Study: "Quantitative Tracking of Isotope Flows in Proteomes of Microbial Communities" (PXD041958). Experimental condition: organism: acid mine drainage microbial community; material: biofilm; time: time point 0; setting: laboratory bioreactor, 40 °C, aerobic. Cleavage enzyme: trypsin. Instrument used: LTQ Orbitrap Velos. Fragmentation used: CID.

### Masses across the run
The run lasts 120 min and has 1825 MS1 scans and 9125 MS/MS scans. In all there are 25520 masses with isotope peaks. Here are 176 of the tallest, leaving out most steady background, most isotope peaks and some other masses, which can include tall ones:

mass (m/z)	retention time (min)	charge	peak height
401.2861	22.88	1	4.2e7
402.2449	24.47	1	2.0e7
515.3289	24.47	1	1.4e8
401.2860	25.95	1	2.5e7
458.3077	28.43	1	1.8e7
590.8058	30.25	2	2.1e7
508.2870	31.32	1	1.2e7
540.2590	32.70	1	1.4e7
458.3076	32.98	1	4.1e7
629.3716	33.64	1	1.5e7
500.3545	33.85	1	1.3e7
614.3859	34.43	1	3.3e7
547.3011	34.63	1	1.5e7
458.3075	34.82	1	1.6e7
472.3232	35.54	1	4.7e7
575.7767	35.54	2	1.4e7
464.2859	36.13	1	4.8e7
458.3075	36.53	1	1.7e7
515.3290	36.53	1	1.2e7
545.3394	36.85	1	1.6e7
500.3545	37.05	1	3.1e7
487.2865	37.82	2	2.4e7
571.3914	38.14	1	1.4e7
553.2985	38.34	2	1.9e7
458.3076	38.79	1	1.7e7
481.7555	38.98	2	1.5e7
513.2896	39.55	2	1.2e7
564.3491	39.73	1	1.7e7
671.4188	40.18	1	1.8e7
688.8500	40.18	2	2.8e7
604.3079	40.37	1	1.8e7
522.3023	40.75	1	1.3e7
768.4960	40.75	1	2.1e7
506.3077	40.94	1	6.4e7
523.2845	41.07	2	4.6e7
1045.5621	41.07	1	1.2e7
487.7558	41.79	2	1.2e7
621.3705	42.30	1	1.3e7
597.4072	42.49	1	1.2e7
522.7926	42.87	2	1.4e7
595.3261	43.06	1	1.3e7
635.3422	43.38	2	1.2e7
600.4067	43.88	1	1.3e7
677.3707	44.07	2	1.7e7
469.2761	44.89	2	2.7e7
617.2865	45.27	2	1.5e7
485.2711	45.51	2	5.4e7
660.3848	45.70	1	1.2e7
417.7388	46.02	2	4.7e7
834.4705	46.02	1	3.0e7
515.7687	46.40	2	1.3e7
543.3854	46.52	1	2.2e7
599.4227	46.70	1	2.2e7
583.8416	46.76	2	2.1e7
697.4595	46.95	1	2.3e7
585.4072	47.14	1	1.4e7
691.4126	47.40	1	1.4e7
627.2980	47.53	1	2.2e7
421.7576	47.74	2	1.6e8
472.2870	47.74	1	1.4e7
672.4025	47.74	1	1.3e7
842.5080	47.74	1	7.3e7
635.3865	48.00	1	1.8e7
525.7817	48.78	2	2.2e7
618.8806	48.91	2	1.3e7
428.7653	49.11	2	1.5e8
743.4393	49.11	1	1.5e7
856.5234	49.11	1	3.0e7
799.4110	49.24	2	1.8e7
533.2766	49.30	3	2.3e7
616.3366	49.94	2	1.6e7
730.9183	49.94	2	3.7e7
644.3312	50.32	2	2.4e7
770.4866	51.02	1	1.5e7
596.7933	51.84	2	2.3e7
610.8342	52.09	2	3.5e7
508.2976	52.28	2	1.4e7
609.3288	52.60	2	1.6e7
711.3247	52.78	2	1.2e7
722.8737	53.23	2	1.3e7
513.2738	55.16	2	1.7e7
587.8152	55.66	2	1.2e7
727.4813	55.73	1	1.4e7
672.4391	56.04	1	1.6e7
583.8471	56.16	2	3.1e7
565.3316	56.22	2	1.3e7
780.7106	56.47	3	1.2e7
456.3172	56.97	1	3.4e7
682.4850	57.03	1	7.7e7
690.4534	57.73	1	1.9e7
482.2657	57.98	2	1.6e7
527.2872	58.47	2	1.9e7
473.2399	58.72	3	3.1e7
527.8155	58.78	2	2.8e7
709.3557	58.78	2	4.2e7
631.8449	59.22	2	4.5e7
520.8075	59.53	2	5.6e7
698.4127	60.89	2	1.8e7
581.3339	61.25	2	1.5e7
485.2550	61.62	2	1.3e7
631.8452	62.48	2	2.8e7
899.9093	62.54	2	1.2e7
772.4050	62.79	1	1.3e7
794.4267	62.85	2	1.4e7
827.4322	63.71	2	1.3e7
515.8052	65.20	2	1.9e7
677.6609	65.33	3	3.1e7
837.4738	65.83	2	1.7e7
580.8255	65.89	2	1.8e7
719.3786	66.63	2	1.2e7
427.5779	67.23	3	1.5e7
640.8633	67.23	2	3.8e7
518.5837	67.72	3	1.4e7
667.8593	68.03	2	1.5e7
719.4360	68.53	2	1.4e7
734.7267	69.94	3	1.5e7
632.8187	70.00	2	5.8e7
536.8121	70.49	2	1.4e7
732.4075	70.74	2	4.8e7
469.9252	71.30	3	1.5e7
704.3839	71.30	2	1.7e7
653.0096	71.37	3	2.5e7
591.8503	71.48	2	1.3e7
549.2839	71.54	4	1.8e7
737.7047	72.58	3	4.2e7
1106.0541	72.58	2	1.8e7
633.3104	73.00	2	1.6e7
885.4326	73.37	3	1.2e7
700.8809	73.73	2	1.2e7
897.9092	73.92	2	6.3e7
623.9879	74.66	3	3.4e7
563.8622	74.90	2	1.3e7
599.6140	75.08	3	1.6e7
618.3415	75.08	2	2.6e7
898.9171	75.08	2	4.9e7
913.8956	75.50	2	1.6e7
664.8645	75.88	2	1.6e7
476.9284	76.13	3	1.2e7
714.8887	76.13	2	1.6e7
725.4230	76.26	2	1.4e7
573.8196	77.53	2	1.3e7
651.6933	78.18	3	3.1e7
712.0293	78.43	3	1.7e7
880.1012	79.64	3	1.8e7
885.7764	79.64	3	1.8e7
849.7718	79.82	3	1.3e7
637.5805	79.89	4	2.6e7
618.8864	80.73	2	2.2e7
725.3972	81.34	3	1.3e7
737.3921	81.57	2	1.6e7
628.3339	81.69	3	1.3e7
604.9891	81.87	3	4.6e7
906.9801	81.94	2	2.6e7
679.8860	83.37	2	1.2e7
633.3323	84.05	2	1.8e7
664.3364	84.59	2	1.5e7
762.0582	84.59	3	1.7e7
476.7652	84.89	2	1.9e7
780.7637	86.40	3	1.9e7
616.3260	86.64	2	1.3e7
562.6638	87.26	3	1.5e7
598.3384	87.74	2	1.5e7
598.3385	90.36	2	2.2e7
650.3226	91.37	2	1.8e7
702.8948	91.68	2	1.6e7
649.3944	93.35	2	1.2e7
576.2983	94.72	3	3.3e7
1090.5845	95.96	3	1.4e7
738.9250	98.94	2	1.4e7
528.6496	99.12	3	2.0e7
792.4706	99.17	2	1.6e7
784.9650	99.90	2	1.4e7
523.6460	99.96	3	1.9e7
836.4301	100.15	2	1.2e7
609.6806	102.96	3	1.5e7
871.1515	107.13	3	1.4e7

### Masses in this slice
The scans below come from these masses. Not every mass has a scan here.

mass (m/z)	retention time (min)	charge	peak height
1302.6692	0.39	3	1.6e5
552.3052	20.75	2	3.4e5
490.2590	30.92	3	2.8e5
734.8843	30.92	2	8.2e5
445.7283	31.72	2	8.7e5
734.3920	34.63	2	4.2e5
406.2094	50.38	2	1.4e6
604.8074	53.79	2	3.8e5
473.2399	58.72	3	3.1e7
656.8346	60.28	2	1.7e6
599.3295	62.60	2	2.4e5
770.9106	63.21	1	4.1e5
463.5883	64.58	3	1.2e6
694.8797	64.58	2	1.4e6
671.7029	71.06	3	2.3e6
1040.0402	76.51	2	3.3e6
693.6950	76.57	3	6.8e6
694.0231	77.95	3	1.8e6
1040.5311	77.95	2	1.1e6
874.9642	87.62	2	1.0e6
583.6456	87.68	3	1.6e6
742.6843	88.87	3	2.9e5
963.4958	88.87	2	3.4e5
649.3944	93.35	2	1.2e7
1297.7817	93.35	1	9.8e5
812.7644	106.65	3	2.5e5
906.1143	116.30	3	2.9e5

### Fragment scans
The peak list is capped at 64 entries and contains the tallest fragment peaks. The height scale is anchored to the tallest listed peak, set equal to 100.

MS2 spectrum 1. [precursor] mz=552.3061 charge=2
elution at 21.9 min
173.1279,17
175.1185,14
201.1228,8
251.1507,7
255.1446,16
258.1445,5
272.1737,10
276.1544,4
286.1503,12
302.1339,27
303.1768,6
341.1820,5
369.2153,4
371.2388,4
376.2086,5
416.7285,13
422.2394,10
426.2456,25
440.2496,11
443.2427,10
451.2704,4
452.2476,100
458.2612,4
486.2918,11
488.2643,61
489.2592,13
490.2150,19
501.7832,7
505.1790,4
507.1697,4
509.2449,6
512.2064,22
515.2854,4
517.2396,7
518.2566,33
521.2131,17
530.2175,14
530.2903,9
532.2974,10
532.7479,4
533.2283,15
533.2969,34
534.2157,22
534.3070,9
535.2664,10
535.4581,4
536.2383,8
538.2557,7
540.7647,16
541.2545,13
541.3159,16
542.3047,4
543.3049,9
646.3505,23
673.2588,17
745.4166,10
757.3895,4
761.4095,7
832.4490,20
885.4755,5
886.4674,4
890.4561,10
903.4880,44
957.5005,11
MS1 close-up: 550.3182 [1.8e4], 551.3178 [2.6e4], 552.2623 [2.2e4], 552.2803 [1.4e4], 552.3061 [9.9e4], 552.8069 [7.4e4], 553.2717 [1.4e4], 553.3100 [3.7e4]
Marked peaks:
* 452.25 = y9^2+
* 903.49 = y9
* 518.26 = y5
* 646.35 = y6
* 832.45 = y8
* 173.13 = a2
* 416.73 = y8^2+
* 440.25 = b5-H2O
* 957.50 = b10
* 745.42 = y7
* 443.24 = y9-H2O^2+
* 543.30 = precursor-H2O^2+
* 201.12 = b2
* 501.78 = y10^2+
* 885.48 = y9-H2O
* 258.14 = y2-H2O
* 341.18 = b4-H2O
* 886.47 = y9-NH3
* 458.26 = b5
* 276.15 = y2
Potential peptides:
1) TVASVKGNAEK 0.99

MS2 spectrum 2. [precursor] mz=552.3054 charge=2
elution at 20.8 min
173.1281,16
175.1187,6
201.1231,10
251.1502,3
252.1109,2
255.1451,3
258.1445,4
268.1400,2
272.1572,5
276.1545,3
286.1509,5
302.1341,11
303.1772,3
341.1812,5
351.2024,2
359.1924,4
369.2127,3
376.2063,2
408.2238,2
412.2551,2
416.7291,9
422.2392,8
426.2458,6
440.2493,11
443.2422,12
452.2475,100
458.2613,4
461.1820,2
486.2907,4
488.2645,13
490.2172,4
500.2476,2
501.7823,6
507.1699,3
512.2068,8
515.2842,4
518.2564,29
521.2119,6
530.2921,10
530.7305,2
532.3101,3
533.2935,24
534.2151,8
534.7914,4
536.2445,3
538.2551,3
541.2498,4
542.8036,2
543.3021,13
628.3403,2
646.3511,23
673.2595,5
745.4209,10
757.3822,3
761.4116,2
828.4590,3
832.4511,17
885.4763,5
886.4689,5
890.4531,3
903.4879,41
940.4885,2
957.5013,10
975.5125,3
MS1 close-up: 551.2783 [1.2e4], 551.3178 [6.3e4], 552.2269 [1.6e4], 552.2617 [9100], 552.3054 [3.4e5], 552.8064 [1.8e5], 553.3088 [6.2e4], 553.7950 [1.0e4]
Same precursor as scan 1. Recurring here: that scan's y5, y6, y7, y8, y8^2+, y9, y9^2+ and y10^2+.
Marked peaks:
* 452.25 = y9^2+
* 903.49 = y9
* 518.26 = y5
* 646.35 = y6
* 832.45 = y8
* 173.13 = a2
* 543.30 = precursor-H2O^2+
* 443.24 = y9-H2O^2+
* 440.25 = b5-H2O
* 957.50 = b10
* 745.42 = y7
* 201.12 = b2
* 416.73 = y8^2+
* 501.78 = y10^2+
* 341.18 = b4-H2O
* 885.48 = y9-H2O
* 886.47 = y9-NH3
* 272.16 = b3
* 458.26 = b5
* 258.14 = y2-H2O
* 359.19 = b4
* 276.15 = y2
* 828.46 = b9
* 500.25 = y5-H2O
* 628.34 = y6-H2O
Potential peptides:
1) TVASVKGNAEK 0.99

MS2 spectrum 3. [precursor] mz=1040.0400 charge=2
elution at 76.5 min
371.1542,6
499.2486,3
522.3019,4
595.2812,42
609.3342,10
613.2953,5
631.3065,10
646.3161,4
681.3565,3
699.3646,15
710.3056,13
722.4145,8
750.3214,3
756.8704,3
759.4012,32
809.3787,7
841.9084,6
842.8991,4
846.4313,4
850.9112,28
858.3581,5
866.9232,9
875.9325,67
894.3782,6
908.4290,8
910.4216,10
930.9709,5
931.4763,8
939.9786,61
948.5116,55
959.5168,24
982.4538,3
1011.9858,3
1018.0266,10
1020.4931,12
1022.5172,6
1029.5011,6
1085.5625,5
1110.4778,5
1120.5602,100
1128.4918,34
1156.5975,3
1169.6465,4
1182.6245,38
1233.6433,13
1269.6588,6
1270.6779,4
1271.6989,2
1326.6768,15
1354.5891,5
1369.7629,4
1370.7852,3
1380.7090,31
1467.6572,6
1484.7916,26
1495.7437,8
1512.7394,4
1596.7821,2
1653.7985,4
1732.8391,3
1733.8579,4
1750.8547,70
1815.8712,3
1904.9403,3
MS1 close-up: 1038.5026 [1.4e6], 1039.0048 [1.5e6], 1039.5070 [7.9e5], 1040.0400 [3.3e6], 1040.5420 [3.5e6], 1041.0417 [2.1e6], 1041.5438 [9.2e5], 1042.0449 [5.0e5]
Marked peaks:
* 1120.56 = y9
* 1750.85 = y15
* 875.93 = y15^2+
* 939.98 = y16^2+
* 595.28 = y4
* 1380.71 = y11
* 1484.79 = b14
* 959.52 = b9
* 699.36 = b7
* 1233.64 = y10
* 710.31 = y5
* 910.42 = y7
* 631.31 = PGTDFL internal
* 866.92 = y15-H2O^2+
* 1495.74 = y12
* 931.48 = y16-H2O^2+ M+1
* 809.38 = y6
* 371.15 = PGTD internal
* 930.97 = y16-H2O^2+
* 1369.76 = b13
* 1653.80 = y14
* 1169.65 = b11
* 846.43 = b8
* 1904.94 = b17
* 1732.84 = y15-H2O
* 681.36 = b7-H2O
* 1596.78 = y13
Potential peptides:
1) TVKPGTDFLPLTVDYQER 0.99

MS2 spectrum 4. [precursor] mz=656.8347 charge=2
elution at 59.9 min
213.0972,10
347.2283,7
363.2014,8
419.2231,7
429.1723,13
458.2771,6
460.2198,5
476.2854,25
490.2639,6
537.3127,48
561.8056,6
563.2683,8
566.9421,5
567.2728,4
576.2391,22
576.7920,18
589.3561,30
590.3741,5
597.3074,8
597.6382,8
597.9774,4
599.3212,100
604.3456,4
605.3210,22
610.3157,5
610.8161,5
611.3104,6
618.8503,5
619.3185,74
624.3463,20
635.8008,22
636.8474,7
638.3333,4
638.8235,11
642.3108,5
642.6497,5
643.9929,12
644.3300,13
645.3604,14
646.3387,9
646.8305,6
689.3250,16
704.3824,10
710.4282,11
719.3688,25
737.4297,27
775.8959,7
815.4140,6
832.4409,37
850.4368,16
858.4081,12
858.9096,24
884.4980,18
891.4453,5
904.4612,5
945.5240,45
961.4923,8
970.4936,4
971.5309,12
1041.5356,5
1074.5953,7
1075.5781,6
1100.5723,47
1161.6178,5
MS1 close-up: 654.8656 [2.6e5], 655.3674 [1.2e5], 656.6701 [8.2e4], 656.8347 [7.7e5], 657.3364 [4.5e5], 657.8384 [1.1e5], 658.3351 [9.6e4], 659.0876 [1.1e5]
Marked peaks: no ion series assigned
Potential peptides: no peptide assigned

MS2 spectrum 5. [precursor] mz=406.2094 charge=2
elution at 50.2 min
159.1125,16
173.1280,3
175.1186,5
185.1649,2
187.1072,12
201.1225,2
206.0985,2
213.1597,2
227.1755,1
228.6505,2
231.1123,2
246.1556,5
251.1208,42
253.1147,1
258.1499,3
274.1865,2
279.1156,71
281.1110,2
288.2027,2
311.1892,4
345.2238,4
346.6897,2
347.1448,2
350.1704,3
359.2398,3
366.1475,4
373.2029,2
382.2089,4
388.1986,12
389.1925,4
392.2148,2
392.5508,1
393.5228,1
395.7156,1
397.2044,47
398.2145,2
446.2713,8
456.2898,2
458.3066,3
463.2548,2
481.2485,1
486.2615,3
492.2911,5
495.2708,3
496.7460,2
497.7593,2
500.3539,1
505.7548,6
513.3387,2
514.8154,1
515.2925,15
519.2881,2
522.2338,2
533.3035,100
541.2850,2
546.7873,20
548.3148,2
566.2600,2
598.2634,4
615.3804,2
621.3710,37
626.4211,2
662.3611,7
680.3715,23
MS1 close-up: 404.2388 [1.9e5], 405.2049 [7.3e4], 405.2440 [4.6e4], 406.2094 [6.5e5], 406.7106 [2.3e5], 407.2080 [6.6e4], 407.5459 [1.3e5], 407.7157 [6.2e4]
Marked peaks:
* 533.30 = y5
* 279.12 = b2
* 397.20 = precursor-H2O^2+
* 251.12 = a2
* 680.37 = y6
* 515.29 = y5-H2O
* 446.27 = y4
* 662.36 = y6-H2O
* 175.12 = y1
* 246.16 = y2
* 366.15 = b3
* 359.24 = y3
* 258.15 = y5-H2O^2+
* 173.13 = SL-CO internal
* 201.12 = SL internal
* 566.26 = b5
Potential peptides:
1) MFSSLAR 0.99

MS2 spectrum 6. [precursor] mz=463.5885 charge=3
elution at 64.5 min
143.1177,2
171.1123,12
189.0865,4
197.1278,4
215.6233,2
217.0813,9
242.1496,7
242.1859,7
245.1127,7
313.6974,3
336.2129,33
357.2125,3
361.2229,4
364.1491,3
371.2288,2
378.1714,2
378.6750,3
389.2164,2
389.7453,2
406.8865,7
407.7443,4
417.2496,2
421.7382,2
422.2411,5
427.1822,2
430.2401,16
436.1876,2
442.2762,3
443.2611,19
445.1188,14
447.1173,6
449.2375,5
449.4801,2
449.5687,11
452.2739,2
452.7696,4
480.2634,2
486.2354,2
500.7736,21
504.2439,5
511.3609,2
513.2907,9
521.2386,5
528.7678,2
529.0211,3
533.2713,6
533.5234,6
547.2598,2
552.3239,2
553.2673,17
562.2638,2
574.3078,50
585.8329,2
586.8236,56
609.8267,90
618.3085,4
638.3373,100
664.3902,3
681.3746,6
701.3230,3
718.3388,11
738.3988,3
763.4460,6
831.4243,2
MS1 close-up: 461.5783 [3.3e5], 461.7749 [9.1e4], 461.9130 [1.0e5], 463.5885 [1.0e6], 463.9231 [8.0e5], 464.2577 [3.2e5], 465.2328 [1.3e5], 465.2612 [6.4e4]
Marked peaks:
* 638.34 = y12^2+
* 609.83 = y11^2+
* 574.31 = y10^2+
* 336.21 = y6^2+
* 500.77 = y9^2+
* 443.26 = y8^2+
* 430.24 = y4
* 171.11 = b2
* 718.34 = b7
* 406.89 = y11^3+
* 242.15 = b3
* 242.19 = LK internal
* 504.24 = b5
* 361.22 = a4
* 357.21 = DLK internal
* 486.24 = b5-H2O
* 143.12 = a2
* 831.42 = b8
* 480.26 = b9^2+
* 215.62 = y4^2+
* 389.22 = b4
Potential peptides:
1) LGAFDVDLKPGTR 0.99

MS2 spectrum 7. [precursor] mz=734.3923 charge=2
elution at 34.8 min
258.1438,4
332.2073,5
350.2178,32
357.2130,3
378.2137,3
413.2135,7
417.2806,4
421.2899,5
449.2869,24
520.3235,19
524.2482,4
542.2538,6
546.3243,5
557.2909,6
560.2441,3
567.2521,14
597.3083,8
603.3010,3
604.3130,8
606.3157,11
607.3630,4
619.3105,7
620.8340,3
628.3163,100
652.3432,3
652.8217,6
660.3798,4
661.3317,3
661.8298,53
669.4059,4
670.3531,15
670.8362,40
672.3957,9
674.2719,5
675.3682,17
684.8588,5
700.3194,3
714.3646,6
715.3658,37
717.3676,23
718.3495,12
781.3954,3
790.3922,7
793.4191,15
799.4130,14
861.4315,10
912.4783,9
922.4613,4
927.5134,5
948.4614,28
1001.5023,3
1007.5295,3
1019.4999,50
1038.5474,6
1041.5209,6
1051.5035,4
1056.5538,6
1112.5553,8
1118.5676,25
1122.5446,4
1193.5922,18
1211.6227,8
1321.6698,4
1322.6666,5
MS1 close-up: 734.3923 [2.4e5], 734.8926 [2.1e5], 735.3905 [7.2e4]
Marked peaks:
* 661.83 = y11-NH3^2+
* 670.35 = y5
* 912.48 = y7
* 597.31 = y10-NH3^2+
* 413.21 = y3
* 652.82 = b11-NH3^2+
* 1038.55 = b9-NH3
* 542.25 = y4
* 1322.67 = y11-NH3
* 524.25 = y4-H2O
* 258.14 = b2
* 1321.67 = b11
* 661.33 = b11^2+
* 652.34 = y5-H2O
* 357.21 = b3
Potential peptides:
1) KEVAQLEKEHEK 0.99

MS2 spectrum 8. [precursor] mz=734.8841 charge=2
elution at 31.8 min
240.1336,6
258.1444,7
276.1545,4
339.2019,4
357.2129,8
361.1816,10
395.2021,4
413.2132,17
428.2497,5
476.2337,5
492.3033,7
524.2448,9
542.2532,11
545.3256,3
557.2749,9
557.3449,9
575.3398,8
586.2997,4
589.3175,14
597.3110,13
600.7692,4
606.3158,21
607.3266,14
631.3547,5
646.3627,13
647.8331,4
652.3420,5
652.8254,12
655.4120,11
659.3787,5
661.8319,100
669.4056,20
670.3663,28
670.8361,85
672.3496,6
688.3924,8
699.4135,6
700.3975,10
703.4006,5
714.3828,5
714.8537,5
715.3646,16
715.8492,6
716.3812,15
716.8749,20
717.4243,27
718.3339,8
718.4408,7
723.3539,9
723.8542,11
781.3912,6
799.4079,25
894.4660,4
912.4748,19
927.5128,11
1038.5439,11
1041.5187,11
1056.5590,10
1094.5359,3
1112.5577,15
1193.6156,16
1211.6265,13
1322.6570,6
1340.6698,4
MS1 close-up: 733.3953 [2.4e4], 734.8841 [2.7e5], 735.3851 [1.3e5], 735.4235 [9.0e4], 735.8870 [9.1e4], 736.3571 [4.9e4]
Relative to scan 7, the neutral mass is about 0.98 Da heavier. Shared peaks include scan 7's b2, b3, y3, y4 and y7. Shifted by that mass, divided by the ion's charge: that scan's b11 to 1322.66, b11^2+ to 661.83.
Marked peaks:
* 661.83 = b11^2+
* 670.84 = y11^2+
* 606.32 = y10^2+
* 912.47 = y7
* 413.21 = y3
* 1193.62 = b10
* 1112.56 = y9
* 597.31 = b10^2+
* 1211.63 = y10
* 652.83 = b11-H2O^2+
* 1041.52 = y8
* 927.51 = b8
* 542.25 = y4
* 1038.54 = b9-H2O
* 1056.56 = b9
* 524.24 = y4-H2O
* 357.21 = b3
* 258.14 = b2
* 1322.66 = b11
* 240.13 = b2-H2O
* 428.25 = b4
* 652.34 = y5-H2O
* 339.20 = b3-H2O
* 276.15 = y2
* 1340.67 = y11
* 894.47 = y7-H2O
* 395.20 = y3-H2O
* 1094.54 = y9-H2O
Potential peptides:
1) KEVAQ(+0.98)LEKEHEK 0.99

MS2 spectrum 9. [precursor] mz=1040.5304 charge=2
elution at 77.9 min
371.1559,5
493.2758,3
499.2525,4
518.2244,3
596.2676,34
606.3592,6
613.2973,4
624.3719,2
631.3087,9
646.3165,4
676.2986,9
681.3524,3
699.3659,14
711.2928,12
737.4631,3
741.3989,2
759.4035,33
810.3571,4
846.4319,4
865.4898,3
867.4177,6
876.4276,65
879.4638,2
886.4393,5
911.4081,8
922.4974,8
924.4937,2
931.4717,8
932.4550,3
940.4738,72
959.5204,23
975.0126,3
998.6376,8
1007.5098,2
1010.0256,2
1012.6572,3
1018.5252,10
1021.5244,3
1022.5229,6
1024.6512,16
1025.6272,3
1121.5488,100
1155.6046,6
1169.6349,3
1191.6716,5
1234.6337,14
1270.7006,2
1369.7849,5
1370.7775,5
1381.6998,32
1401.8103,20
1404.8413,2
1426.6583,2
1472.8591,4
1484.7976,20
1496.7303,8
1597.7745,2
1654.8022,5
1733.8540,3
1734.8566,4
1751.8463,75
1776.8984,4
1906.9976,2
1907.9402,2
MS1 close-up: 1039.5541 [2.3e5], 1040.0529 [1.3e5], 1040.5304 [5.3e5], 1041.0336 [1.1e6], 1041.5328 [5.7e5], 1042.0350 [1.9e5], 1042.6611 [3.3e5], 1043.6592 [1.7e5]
Against scan 3, the neutral mass is about 0.98 Da heavier. Shared peaks include that scan's b7, b8, b9, b13 and b14. Moved by the same mass: scan 3's y4 to 596.27, y5 to 711.29, y6 to 810.36, y7 to 911.41, y9 to 1121.55.
Marked peaks:
* 1121.55 = y9
* 1751.85 = y15
* 940.47 = y16^2+
* 876.43 = y15^2+
* 596.27 = y4
* 1381.70 = y11
* 959.52 = b9
* 1484.80 = b14
* 699.37 = b7
* 1234.63 = y10
* 711.29 = y5
* 631.31 = PGTDFL internal
* 911.41 = y7
* 1496.73 = y12
* 931.47 = y16-H2O^2+
* 867.42 = y15-H2O^2+
* 371.16 = PGTD internal
* 1654.80 = y14
* 1370.78 = b13 M+1
* 1369.78 = b13
* 1776.90 = b16
* 810.36 = y6
* 846.43 = b8
* 681.35 = b7-H2O
* 518.22 = PGTDF internal
* 1597.77 = y13
* 1270.70 = b12
Potential peptides:
1) TVKPGTDFLPLTVDYQ(+0.98)ER 0.98

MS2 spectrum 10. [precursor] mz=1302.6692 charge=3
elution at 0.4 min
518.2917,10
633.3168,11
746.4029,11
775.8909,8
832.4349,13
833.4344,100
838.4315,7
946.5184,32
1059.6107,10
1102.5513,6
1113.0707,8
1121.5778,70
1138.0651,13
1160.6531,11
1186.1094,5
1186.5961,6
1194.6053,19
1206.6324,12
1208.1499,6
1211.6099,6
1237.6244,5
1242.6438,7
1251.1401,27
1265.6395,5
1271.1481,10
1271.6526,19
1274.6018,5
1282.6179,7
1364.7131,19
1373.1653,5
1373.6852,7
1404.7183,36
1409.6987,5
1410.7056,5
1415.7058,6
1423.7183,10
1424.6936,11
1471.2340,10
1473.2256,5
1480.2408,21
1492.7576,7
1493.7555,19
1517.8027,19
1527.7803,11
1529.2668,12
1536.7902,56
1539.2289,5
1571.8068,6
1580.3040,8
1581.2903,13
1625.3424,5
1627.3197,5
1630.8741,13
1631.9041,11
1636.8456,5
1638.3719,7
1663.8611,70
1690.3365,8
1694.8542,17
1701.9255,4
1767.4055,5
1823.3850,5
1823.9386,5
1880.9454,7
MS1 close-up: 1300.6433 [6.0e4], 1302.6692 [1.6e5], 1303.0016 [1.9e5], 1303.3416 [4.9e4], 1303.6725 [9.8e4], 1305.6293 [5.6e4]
Marked peaks:
* 833.43 = y8
* 1663.86 = b16
* 1121.58 = y21^2+
* 1536.79 = b29^2+
* 1404.72 = y13
* 946.52 = y9
* 1251.14 = b24^2+
* 1480.24 = b28^2+
* 1364.71 = b13
* 1493.76 = b14
* 1517.80 = y14
* 1194.61 = b11
* 1271.65 = y24^2+ M+1
* 1138.07 = b22^2+
* 832.43 = b16^2+
* 1630.87 = y15
* 1206.63 = y23^2+
* 746.40 = y7
* 633.32 = y6
* 1527.78 = b29-H2O^2+
* 1160.65 = y11
* 1059.61 = y10
* 1271.15 = y24^2+
* 1423.72 = b27^2+
* 1471.23 = b28-H2O^2+
* 518.29 = y5
* 775.89 = b15^2+
* 1113.07 = y21-NH3^2+
* 1580.30 = b30^2+
* 1242.64 = b24-NH3^2+
* 1571.81 = b30-NH3^2+
* 1102.55 = b21^2+
* 1373.17 = b26^2+
* 1636.85 = b31^2+
* 1625.34 = y31^2+
* 1265.64 = b12
* 1701.93 = y16
Potential peptides:
1) AIENVEGPIRDAVEGLPAEDQALIDETLISLDGSLNK selected as M+1 0.99

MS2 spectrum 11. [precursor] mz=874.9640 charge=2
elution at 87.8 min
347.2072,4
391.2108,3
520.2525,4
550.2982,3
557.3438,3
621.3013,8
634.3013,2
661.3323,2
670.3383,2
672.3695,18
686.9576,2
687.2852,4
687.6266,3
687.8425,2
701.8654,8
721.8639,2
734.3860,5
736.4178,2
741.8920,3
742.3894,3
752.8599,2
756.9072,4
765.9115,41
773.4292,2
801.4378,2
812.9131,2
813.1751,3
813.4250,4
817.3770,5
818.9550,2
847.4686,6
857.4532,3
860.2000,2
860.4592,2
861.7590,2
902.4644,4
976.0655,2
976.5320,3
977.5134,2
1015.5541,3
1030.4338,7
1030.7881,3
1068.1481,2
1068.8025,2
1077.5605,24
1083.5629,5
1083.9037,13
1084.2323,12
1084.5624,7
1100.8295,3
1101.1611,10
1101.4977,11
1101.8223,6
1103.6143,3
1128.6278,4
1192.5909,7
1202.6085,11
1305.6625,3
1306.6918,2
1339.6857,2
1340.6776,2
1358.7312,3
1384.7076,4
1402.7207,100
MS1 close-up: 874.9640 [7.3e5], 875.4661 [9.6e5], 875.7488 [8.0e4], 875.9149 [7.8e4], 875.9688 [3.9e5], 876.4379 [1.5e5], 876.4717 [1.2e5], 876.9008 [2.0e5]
Marked peaks:
* 1402.72 = y12
* 765.91 = y13^2+
* 1077.56 = y9
* 672.37 = b6
* 701.87 = y12^2+
* 621.30 = y5
* 1192.59 = y10
* 847.47 = y7
* 734.39 = y6
* 1384.71 = y12-H2O
* 347.21 = b3
* 1128.63 = b10
* 520.25 = y4
* 902.46 = b8
* 756.91 = y13-H2O^2+
* 557.34 = b5
* 391.21 = y3
* 1015.55 = b9
* 1358.73 = b12
* 1305.66 = y11
* 773.43 = b7
* 801.44 = y14^2+
Potential peptides:
1) FAKPLDTELLTEICR 0.99

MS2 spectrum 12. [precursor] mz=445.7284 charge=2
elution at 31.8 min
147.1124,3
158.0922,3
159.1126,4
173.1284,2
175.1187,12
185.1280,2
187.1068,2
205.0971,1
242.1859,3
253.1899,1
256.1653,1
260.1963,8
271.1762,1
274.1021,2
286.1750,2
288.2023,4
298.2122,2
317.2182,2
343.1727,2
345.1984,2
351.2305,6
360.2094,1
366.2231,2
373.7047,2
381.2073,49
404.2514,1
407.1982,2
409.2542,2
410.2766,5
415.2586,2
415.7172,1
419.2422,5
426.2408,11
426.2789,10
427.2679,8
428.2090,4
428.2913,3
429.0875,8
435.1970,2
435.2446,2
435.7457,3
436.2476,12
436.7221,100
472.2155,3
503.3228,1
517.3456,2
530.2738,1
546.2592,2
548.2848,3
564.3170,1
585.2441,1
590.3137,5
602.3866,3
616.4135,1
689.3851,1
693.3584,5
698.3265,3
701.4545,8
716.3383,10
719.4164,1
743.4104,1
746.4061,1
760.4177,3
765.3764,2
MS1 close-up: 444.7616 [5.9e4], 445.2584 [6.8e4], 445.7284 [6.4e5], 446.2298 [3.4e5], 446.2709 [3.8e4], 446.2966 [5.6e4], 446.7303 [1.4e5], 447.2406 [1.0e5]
Marked peaks:
* 436.72 = precursor-H2O^2+
* 381.21 = y6^2+
* 175.12 = y1
* 716.34 = b6
* 419.24 = y3
* 288.20 = y2
* 548.28 = y4
* 472.22 = b4
* 698.33 = b6-H2O
* 158.09 = y1-NH3
* 343.17 = b3
* 530.27 = y4-H2O
* 585.24 = b5-H2O
* 271.18 = y2-NH3
Potential peptides:
1) EGREMLR 0.70

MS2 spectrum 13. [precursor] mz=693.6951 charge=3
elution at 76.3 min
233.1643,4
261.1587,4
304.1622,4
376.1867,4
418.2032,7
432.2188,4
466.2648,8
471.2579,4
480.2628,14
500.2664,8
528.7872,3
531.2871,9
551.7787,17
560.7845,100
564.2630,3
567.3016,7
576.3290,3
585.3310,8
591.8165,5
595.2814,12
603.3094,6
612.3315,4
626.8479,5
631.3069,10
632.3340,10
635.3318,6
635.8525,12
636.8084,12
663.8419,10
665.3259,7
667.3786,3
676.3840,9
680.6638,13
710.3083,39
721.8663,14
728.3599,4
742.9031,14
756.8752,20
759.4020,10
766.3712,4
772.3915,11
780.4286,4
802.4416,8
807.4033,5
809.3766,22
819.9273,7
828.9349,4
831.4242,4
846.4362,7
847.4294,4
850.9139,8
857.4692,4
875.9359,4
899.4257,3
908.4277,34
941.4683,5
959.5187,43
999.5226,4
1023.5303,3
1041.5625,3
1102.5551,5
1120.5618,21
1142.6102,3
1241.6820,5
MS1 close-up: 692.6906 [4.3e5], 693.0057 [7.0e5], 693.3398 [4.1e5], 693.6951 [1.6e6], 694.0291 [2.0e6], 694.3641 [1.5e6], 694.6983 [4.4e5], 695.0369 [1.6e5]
The same neutral mass as scan 3, at another charge and at about the same time. Shared peaks include that scan's b8, b9, y4, y5, y6, y9 and y15^2+.
Marked peaks:
* 560.78 = y9^2+
* 959.52 = b9
* 710.31 = y5
* 809.38 = y6
* 1120.56 = y9
* 551.78 = y9-H2O^2+
* 742.90 = b14^2+
* 480.26 = b9^2+
* 595.28 = y4
* 635.85 = b12^2+
* 631.31 = PGTDFL internal
* 676.38 = b13-H2O^2+
* 466.26 = b5-NH3
* 585.33 = b11^2+
* 846.44 = b8
* 626.85 = b12-H2O^2+
* 1102.56 = y9-H2O
* 432.22 = y3
* 261.16 = FL internal
* 875.94 = y15^2+
* 471.26 = b9-H2O^2+
* 304.16 = y2
* 233.16 = FL-CO internal
* 376.19 = DFL internal
* 576.33 = b11-H2O^2+
* 528.79 = b10^2+
Potential peptides:
1) TVKPGTDFLPLTVDYQER 0.99

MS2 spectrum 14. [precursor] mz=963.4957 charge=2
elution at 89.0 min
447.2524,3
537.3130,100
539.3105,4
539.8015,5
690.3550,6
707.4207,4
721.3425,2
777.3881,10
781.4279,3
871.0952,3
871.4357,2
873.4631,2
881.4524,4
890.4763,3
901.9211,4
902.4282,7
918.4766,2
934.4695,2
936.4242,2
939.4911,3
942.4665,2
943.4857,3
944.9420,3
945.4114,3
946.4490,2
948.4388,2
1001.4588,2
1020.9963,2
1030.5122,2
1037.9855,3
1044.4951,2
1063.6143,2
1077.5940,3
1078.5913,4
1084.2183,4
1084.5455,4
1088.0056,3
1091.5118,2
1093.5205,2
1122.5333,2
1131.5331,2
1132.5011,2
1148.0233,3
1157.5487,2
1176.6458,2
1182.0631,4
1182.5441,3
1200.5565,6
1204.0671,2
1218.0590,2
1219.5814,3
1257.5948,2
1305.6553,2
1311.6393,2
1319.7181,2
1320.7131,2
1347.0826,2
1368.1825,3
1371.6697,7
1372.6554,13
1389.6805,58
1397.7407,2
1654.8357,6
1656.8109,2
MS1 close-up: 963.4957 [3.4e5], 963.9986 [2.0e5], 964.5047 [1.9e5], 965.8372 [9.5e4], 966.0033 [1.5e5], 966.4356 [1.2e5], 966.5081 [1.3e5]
Marked peaks:
* 537.31 = y5
* 1389.68 = b13
* 1372.66 = b13-NH3
* 1371.67 = b13-H2O
* 1654.84 = b16
* 707.42 = y7
* 1219.58 = b11
* 1091.51 = b10
* 1397.74 = y13
Potential peptides:
1) DNVSLGMFNLQGIPPAPR 0.65

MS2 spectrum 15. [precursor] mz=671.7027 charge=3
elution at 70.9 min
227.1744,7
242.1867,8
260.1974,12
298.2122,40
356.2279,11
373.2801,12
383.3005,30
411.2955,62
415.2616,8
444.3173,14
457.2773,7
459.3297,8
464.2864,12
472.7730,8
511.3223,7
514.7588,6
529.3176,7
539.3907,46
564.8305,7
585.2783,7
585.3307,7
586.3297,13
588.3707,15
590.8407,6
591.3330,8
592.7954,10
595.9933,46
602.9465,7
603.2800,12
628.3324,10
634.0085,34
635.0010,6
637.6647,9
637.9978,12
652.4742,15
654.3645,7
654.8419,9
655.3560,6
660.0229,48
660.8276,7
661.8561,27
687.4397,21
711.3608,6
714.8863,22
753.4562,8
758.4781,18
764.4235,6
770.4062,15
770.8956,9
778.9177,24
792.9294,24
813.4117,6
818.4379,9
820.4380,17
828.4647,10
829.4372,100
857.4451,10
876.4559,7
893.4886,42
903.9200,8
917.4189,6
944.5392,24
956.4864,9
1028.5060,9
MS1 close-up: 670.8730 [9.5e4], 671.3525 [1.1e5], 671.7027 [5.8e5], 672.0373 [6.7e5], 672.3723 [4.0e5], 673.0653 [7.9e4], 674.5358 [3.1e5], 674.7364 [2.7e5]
Marked peaks: no ion series assigned
Potential peptides: no reliable match

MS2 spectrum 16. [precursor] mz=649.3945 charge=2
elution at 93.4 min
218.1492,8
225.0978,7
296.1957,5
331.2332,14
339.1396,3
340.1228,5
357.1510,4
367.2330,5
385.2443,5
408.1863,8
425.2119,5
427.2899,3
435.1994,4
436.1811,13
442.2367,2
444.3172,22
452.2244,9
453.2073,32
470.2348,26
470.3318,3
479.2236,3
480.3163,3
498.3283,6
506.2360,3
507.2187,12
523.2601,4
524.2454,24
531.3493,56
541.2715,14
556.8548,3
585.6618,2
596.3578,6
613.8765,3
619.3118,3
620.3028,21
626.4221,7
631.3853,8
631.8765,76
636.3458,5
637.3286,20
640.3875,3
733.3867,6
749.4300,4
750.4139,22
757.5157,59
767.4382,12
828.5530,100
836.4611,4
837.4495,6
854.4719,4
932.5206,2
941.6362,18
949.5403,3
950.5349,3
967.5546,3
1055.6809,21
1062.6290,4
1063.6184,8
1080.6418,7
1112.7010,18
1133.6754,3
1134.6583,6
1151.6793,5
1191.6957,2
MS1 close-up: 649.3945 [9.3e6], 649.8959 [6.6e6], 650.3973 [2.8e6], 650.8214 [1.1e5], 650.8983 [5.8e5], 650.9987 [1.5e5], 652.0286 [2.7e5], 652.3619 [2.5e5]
Marked peaks:
* 828.55 = y8
* 757.52 = y7
* 531.35 = y5
* 453.21 = b5-NH3
* 470.23 = b5
* 524.25 = b6-NH3
* 444.32 = y4
* 750.41 = b8-NH3
* 1055.68 = y10
* 637.33 = b7-NH3
* 941.64 = y9
* 1112.70 = y11
* 331.23 = y3
* 541.27 = b6
* 767.44 = b8
* 452.22 = b5-H2O
* 218.15 = y2
* 1063.62 = b11-NH3
* 225.10 = b3-H2O
* 1080.64 = b11
* 626.42 = y6-H2O
* 837.45 = b9-NH3
* 1134.66 = b12-NH3
* 340.12 = b4-NH3
* 636.35 = b7-H2O
* 1151.68 = b12
* 385.24 = AILS internal
* 854.47 = b9
* 357.15 = b4
* 523.26 = b6-H2O
* 749.43 = b8-H2O
* 1062.63 = b11-H2O
* 836.46 = b9-H2O
* 339.14 = b4-H2O
* 950.53 = b10-NH3
* 613.88 = y12^2+
* 967.55 = b10
* 949.54 = b10-H2O
* 640.39 = precursor-H2O^2+
* 427.29 = y4-NH3
* 1133.68 = b12-H2O
* 556.85 = y11^2+
* 442.24 = a5
Potential peptides:
1) ANGNLAILSLLAK 0.99

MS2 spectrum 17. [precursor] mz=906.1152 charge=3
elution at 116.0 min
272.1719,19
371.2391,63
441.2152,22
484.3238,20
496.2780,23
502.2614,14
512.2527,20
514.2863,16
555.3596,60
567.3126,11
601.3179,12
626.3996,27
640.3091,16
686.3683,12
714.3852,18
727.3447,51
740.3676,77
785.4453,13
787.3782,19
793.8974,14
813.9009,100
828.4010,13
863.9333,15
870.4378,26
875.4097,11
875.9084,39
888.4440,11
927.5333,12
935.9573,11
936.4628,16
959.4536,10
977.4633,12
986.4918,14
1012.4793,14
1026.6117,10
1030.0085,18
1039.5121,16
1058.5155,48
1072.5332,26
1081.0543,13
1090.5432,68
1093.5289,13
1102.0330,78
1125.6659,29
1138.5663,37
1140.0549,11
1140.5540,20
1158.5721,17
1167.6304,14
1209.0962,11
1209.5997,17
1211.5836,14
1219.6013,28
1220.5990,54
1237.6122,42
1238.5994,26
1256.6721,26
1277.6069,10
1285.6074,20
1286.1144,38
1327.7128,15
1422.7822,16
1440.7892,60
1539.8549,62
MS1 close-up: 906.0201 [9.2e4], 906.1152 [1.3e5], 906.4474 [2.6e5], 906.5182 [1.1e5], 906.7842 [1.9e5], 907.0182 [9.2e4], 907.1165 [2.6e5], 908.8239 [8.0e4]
Marked peaks:
* 813.90 = y13^2+
* 1102.03 = y19^2+
* 740.37 = y12^2+
* 1090.54 = b11
* 727.34 = y6
* 1058.52 = y18^2+
* 1237.61 = b12
* 1219.60 = b12-H2O
* 1072.53 = b11-H2O
* 870.44 = y14^2+
* 496.28 = b5-H2O
* 441.22 = y3
* 1140.55 = y9
* 512.25 = y4
* 1030.01 = y17^2+
* 1209.60 = y21^2+ M+1
* 1158.57 = y20^2+
* 640.31 = y5
* 514.29 = b5
* 936.46 = y15^2+ M+1
* 1012.48 = y8
* 986.49 = y16^2+
* 1093.53 = y19-NH3^2+
* 828.40 = b9-H2O
* 601.32 = b6
* 977.46 = b10
* 567.31 = PLEQV internal
* 1209.10 = y21^2+
* 935.96 = y15^2+
* 959.45 = b10-H2O
Potential peptides:
1) ADITISGSTMLFPLEQVWSQAYMK 0.99

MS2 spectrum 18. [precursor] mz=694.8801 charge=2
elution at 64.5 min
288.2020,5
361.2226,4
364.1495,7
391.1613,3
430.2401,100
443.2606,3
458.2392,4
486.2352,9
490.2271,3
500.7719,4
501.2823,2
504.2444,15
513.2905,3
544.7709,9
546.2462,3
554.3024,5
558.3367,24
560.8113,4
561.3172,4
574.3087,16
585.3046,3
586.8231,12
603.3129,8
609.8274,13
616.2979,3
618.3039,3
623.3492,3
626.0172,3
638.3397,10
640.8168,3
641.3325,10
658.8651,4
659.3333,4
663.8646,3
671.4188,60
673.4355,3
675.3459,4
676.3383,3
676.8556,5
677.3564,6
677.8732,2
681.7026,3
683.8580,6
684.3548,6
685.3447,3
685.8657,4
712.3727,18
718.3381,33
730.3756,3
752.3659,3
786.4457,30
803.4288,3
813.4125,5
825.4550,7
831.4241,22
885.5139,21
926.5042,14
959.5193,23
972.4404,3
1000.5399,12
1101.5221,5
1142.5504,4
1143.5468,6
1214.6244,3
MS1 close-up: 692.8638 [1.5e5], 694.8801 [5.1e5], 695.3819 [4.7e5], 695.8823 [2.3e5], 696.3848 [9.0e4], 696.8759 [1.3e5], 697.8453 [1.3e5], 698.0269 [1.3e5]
The same neutral mass as scan 6, in a different charge state and at about the same time. The peaks in common include scan 6's b7, b8, y4, y8^2+, y9^2+, y10^2+, y11^2+ and y12^2+.
Marked peaks:
* 430.24 = y4
* 671.42 = y6
* 718.34 = b7
* 786.45 = y7
* 558.34 = y5
* 959.52 = b9
* 831.42 = b8
* 885.51 = y8
* 574.31 = y10^2+
* 504.24 = b5
* 609.83 = y11^2+
* 1000.54 = y9
* 638.34 = y12^2+
* 486.24 = b5-H2O
* 603.31 = b6
* 813.41 = b8-H2O
* 500.77 = y9^2+
* 391.16 = GAFD internal
* 443.26 = y8^2+
* 803.43 = a8
* 585.30 = b6-H2O
Potential peptides:
1) LGAFDVDLKPGTR 0.99

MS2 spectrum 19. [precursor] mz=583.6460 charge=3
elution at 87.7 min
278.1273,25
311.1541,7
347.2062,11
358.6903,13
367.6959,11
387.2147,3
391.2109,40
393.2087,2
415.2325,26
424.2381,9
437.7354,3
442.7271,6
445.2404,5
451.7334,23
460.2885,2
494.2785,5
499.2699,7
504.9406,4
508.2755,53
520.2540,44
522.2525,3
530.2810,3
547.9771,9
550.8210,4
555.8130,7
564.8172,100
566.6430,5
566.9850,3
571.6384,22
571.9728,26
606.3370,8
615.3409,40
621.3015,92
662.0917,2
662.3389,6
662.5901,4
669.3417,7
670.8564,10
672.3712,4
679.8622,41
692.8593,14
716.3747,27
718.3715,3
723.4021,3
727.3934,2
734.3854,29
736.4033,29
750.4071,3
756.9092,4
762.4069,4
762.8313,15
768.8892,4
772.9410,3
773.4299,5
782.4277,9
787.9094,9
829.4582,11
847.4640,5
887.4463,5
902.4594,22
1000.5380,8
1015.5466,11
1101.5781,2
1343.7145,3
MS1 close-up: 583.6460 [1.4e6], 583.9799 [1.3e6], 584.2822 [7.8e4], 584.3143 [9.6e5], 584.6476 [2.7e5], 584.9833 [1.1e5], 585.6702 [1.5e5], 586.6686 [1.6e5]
The same neutral mass as scan 11, in a different charge state and at about the same time. Recurring here: scan 11's b6, b8, b9, y3, y4, y5, y6 and y7.
Marked peaks:
* 564.82 = b10^2+
* 621.30 = y5
* 508.28 = b9^2+
* 520.25 = y4
* 679.86 = b12^2+
* 391.21 = y3
* 615.34 = b11^2+
* 736.40 = b13^2+
* 734.39 = y6
* 716.37 = y6-H2O
* 415.23 = y7-H2O^2+
* 278.13 = y2
* 451.73 = b8^2+
* 902.46 = b8
* 692.86 = y12-H2O^2+
* 358.69 = y6-H2O^2+
* 347.21 = b3
* 1015.55 = b9
* 829.46 = y7-H2O
* 367.70 = y6^2+
* 670.86 = b12-H2O^2+
* 787.91 = b14^2+
* 424.24 = y7^2+
* 606.34 = b11-H2O^2+
* 669.34 = PLDTEL internal
* 555.81 = b10-H2O^2+
* 499.27 = b9-H2O^2+
* 311.15 = y5^2+
* 442.73 = b8-H2O^2+
* 847.46 = y7
* 672.37 = b6
* 756.91 = y13-H2O^2+
* 530.28 = y9-H2O^2+
* 387.21 = b7^2+
* 727.39 = b13-H2O^2+
Potential peptides:
1) FAKPLDTELLTEICR 0.99

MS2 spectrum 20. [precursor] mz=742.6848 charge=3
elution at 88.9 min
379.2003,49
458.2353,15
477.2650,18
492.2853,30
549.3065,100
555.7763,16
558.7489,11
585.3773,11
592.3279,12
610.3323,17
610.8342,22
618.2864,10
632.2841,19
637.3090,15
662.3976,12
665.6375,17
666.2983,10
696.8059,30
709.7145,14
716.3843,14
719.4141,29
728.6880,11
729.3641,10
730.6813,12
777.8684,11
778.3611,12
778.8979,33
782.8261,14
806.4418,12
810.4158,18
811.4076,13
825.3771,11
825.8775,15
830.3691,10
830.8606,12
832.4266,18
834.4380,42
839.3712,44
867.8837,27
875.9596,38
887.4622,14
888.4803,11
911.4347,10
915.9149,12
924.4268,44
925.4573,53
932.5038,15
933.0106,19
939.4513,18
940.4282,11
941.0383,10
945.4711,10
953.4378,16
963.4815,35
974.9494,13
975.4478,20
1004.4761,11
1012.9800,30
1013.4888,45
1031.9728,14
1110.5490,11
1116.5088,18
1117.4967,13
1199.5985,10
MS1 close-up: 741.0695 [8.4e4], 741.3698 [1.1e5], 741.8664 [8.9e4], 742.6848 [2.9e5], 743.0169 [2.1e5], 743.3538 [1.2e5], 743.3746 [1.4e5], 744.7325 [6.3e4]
Marked peaks:
* 549.31 = y5
* 379.20 = y3
* 1013.49 = y17^2+ M+1
* 839.37 = b14^2+
* 924.43 = b16^2+
* 834.44 = y8
* 963.48 = y9
* 492.29 = y4
* 1012.98 = y17^2+
* 696.81 = b11^2+
* 719.41 = y7
* 867.88 = b15^2+
* 975.45 = b17^2+ M+1
* 632.28 = b10^2+
* 939.45 = y16^2+
* 1116.51 = b9
* 953.44 = b8
* 555.78 = y10^2+
* 637.31 = y11^2+
* 782.83 = b13^2+
* 1031.97 = b18-NH3^2+
* 974.95 = b17^2+
* 915.91 = b16-NH3^2+
* 830.86 = b14-NH3^2+
* 662.40 = y6
* 1110.55 = y10
* 1004.48 = y17-NH3^2+
* 558.75 = b9^2+
* 830.37 = b14-H2O^2+
* 945.47 = y9-H2O
Potential peptides:
1) NSFSKPYEYFEDGLGLTMK 0.99

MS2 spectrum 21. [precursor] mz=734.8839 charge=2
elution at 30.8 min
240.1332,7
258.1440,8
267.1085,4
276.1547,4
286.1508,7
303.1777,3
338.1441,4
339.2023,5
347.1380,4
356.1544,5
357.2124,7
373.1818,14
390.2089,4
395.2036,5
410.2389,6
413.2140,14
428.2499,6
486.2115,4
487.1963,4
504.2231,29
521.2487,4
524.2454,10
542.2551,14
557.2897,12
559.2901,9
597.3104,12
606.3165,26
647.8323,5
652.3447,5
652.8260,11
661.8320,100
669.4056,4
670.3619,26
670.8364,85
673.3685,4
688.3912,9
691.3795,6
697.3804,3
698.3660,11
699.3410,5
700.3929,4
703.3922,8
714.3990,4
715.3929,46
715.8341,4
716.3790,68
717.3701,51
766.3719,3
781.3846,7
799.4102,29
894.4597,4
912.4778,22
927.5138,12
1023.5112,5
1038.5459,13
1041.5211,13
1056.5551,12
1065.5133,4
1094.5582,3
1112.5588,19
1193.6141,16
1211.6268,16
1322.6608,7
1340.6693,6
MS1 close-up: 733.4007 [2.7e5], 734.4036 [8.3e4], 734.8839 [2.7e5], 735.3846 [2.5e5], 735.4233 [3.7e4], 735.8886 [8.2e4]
The same precursor as scan 8. The peaks in common include that scan's y4, y7, y8, y9, y10, y10^2+, y11 and y11^2+.
Marked peaks:
* 661.83 = b11^2+
* 670.84 = y11^2+
* 606.32 = y10^2+
* 912.48 = y7
* 1112.56 = y9
* 1211.63 = y10
* 1193.61 = b10
* 542.26 = y4
* 413.21 = y3
* 1041.52 = y8
* 1038.55 = b9-H2O
* 927.51 = b8
* 597.31 = b10^2+
* 1056.56 = b9
* 557.29 = b5
* 652.83 = b11-H2O^2+
* 524.25 = y4-H2O
* 258.14 = b2
* 781.38 = y6-H2O
* 1322.66 = b11
* 357.21 = b3
* 240.13 = b2-H2O
* 428.25 = b4
* 410.24 = b4-H2O
* 1340.67 = y11
* 652.34 = y5-H2O
* 339.20 = b3-H2O
* 1023.51 = y8-H2O
* 395.20 = y3-H2O
* 894.46 = y7-H2O
* 276.15 = y2
* 267.11 = EH internal
Potential peptides:
1) KEVAQ(+0.98)LEKEHEK 0.99

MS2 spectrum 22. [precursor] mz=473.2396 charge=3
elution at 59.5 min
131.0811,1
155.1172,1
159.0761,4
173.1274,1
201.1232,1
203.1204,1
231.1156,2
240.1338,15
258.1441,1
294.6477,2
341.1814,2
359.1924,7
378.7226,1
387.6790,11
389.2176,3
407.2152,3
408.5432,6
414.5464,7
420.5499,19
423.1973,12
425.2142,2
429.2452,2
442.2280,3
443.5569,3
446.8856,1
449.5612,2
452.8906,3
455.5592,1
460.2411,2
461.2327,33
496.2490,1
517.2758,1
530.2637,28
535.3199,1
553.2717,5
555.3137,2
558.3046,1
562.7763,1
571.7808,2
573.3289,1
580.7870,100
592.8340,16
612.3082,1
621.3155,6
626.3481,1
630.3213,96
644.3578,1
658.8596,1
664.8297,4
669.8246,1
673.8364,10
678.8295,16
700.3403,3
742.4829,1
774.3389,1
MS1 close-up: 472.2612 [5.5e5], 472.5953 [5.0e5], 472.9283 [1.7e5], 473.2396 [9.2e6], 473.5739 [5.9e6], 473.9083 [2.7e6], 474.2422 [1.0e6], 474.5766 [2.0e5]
Marked peaks: no ion series assigned
Potential peptides: unidentified

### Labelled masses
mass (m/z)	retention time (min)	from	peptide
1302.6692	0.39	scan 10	AIENVEGPIRDAVEGLPAEDQALIDETLISLDGSLNK selected as M+1
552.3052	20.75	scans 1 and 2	TVASVKGNAEK
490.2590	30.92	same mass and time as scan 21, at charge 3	KEVAQ(+0.98)LEKEHEK
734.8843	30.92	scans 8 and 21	KEVAQ(+0.98)LEKEHEK
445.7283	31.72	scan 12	EGREMLR (uncertain)
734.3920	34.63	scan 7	KEVAQLEKEHEK
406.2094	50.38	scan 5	MFSSLAR
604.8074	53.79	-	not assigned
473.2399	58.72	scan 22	not assigned
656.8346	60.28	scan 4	not assigned
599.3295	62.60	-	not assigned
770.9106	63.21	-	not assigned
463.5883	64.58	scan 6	LGAFDVDLKPGTR
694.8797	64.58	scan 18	LGAFDVDLKPGTR
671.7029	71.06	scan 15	not assigned
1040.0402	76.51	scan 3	TVKPGTDFLPLTVDYQER
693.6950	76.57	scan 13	TVKPGTDFLPLTVDYQER
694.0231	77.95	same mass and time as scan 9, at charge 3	TVKPGTDFLPLTVDYQ(+0.98)ER
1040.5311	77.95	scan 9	TVKPGTDFLPLTVDYQ(+0.98)ER
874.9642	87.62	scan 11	FAKPLDTELLTEICR
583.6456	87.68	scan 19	FAKPLDTELLTEICR
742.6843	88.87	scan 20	NSFSKPYEYFEDGLGLTMK
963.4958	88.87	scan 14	DNVSLGMFNLQGIPPAPR (uncertain)
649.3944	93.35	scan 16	ANGNLAILSLLAK
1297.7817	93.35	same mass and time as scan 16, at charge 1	ANGNLAILSLLAK
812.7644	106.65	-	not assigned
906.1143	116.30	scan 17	ADITISGSTMLFPLEQVWSQAYMK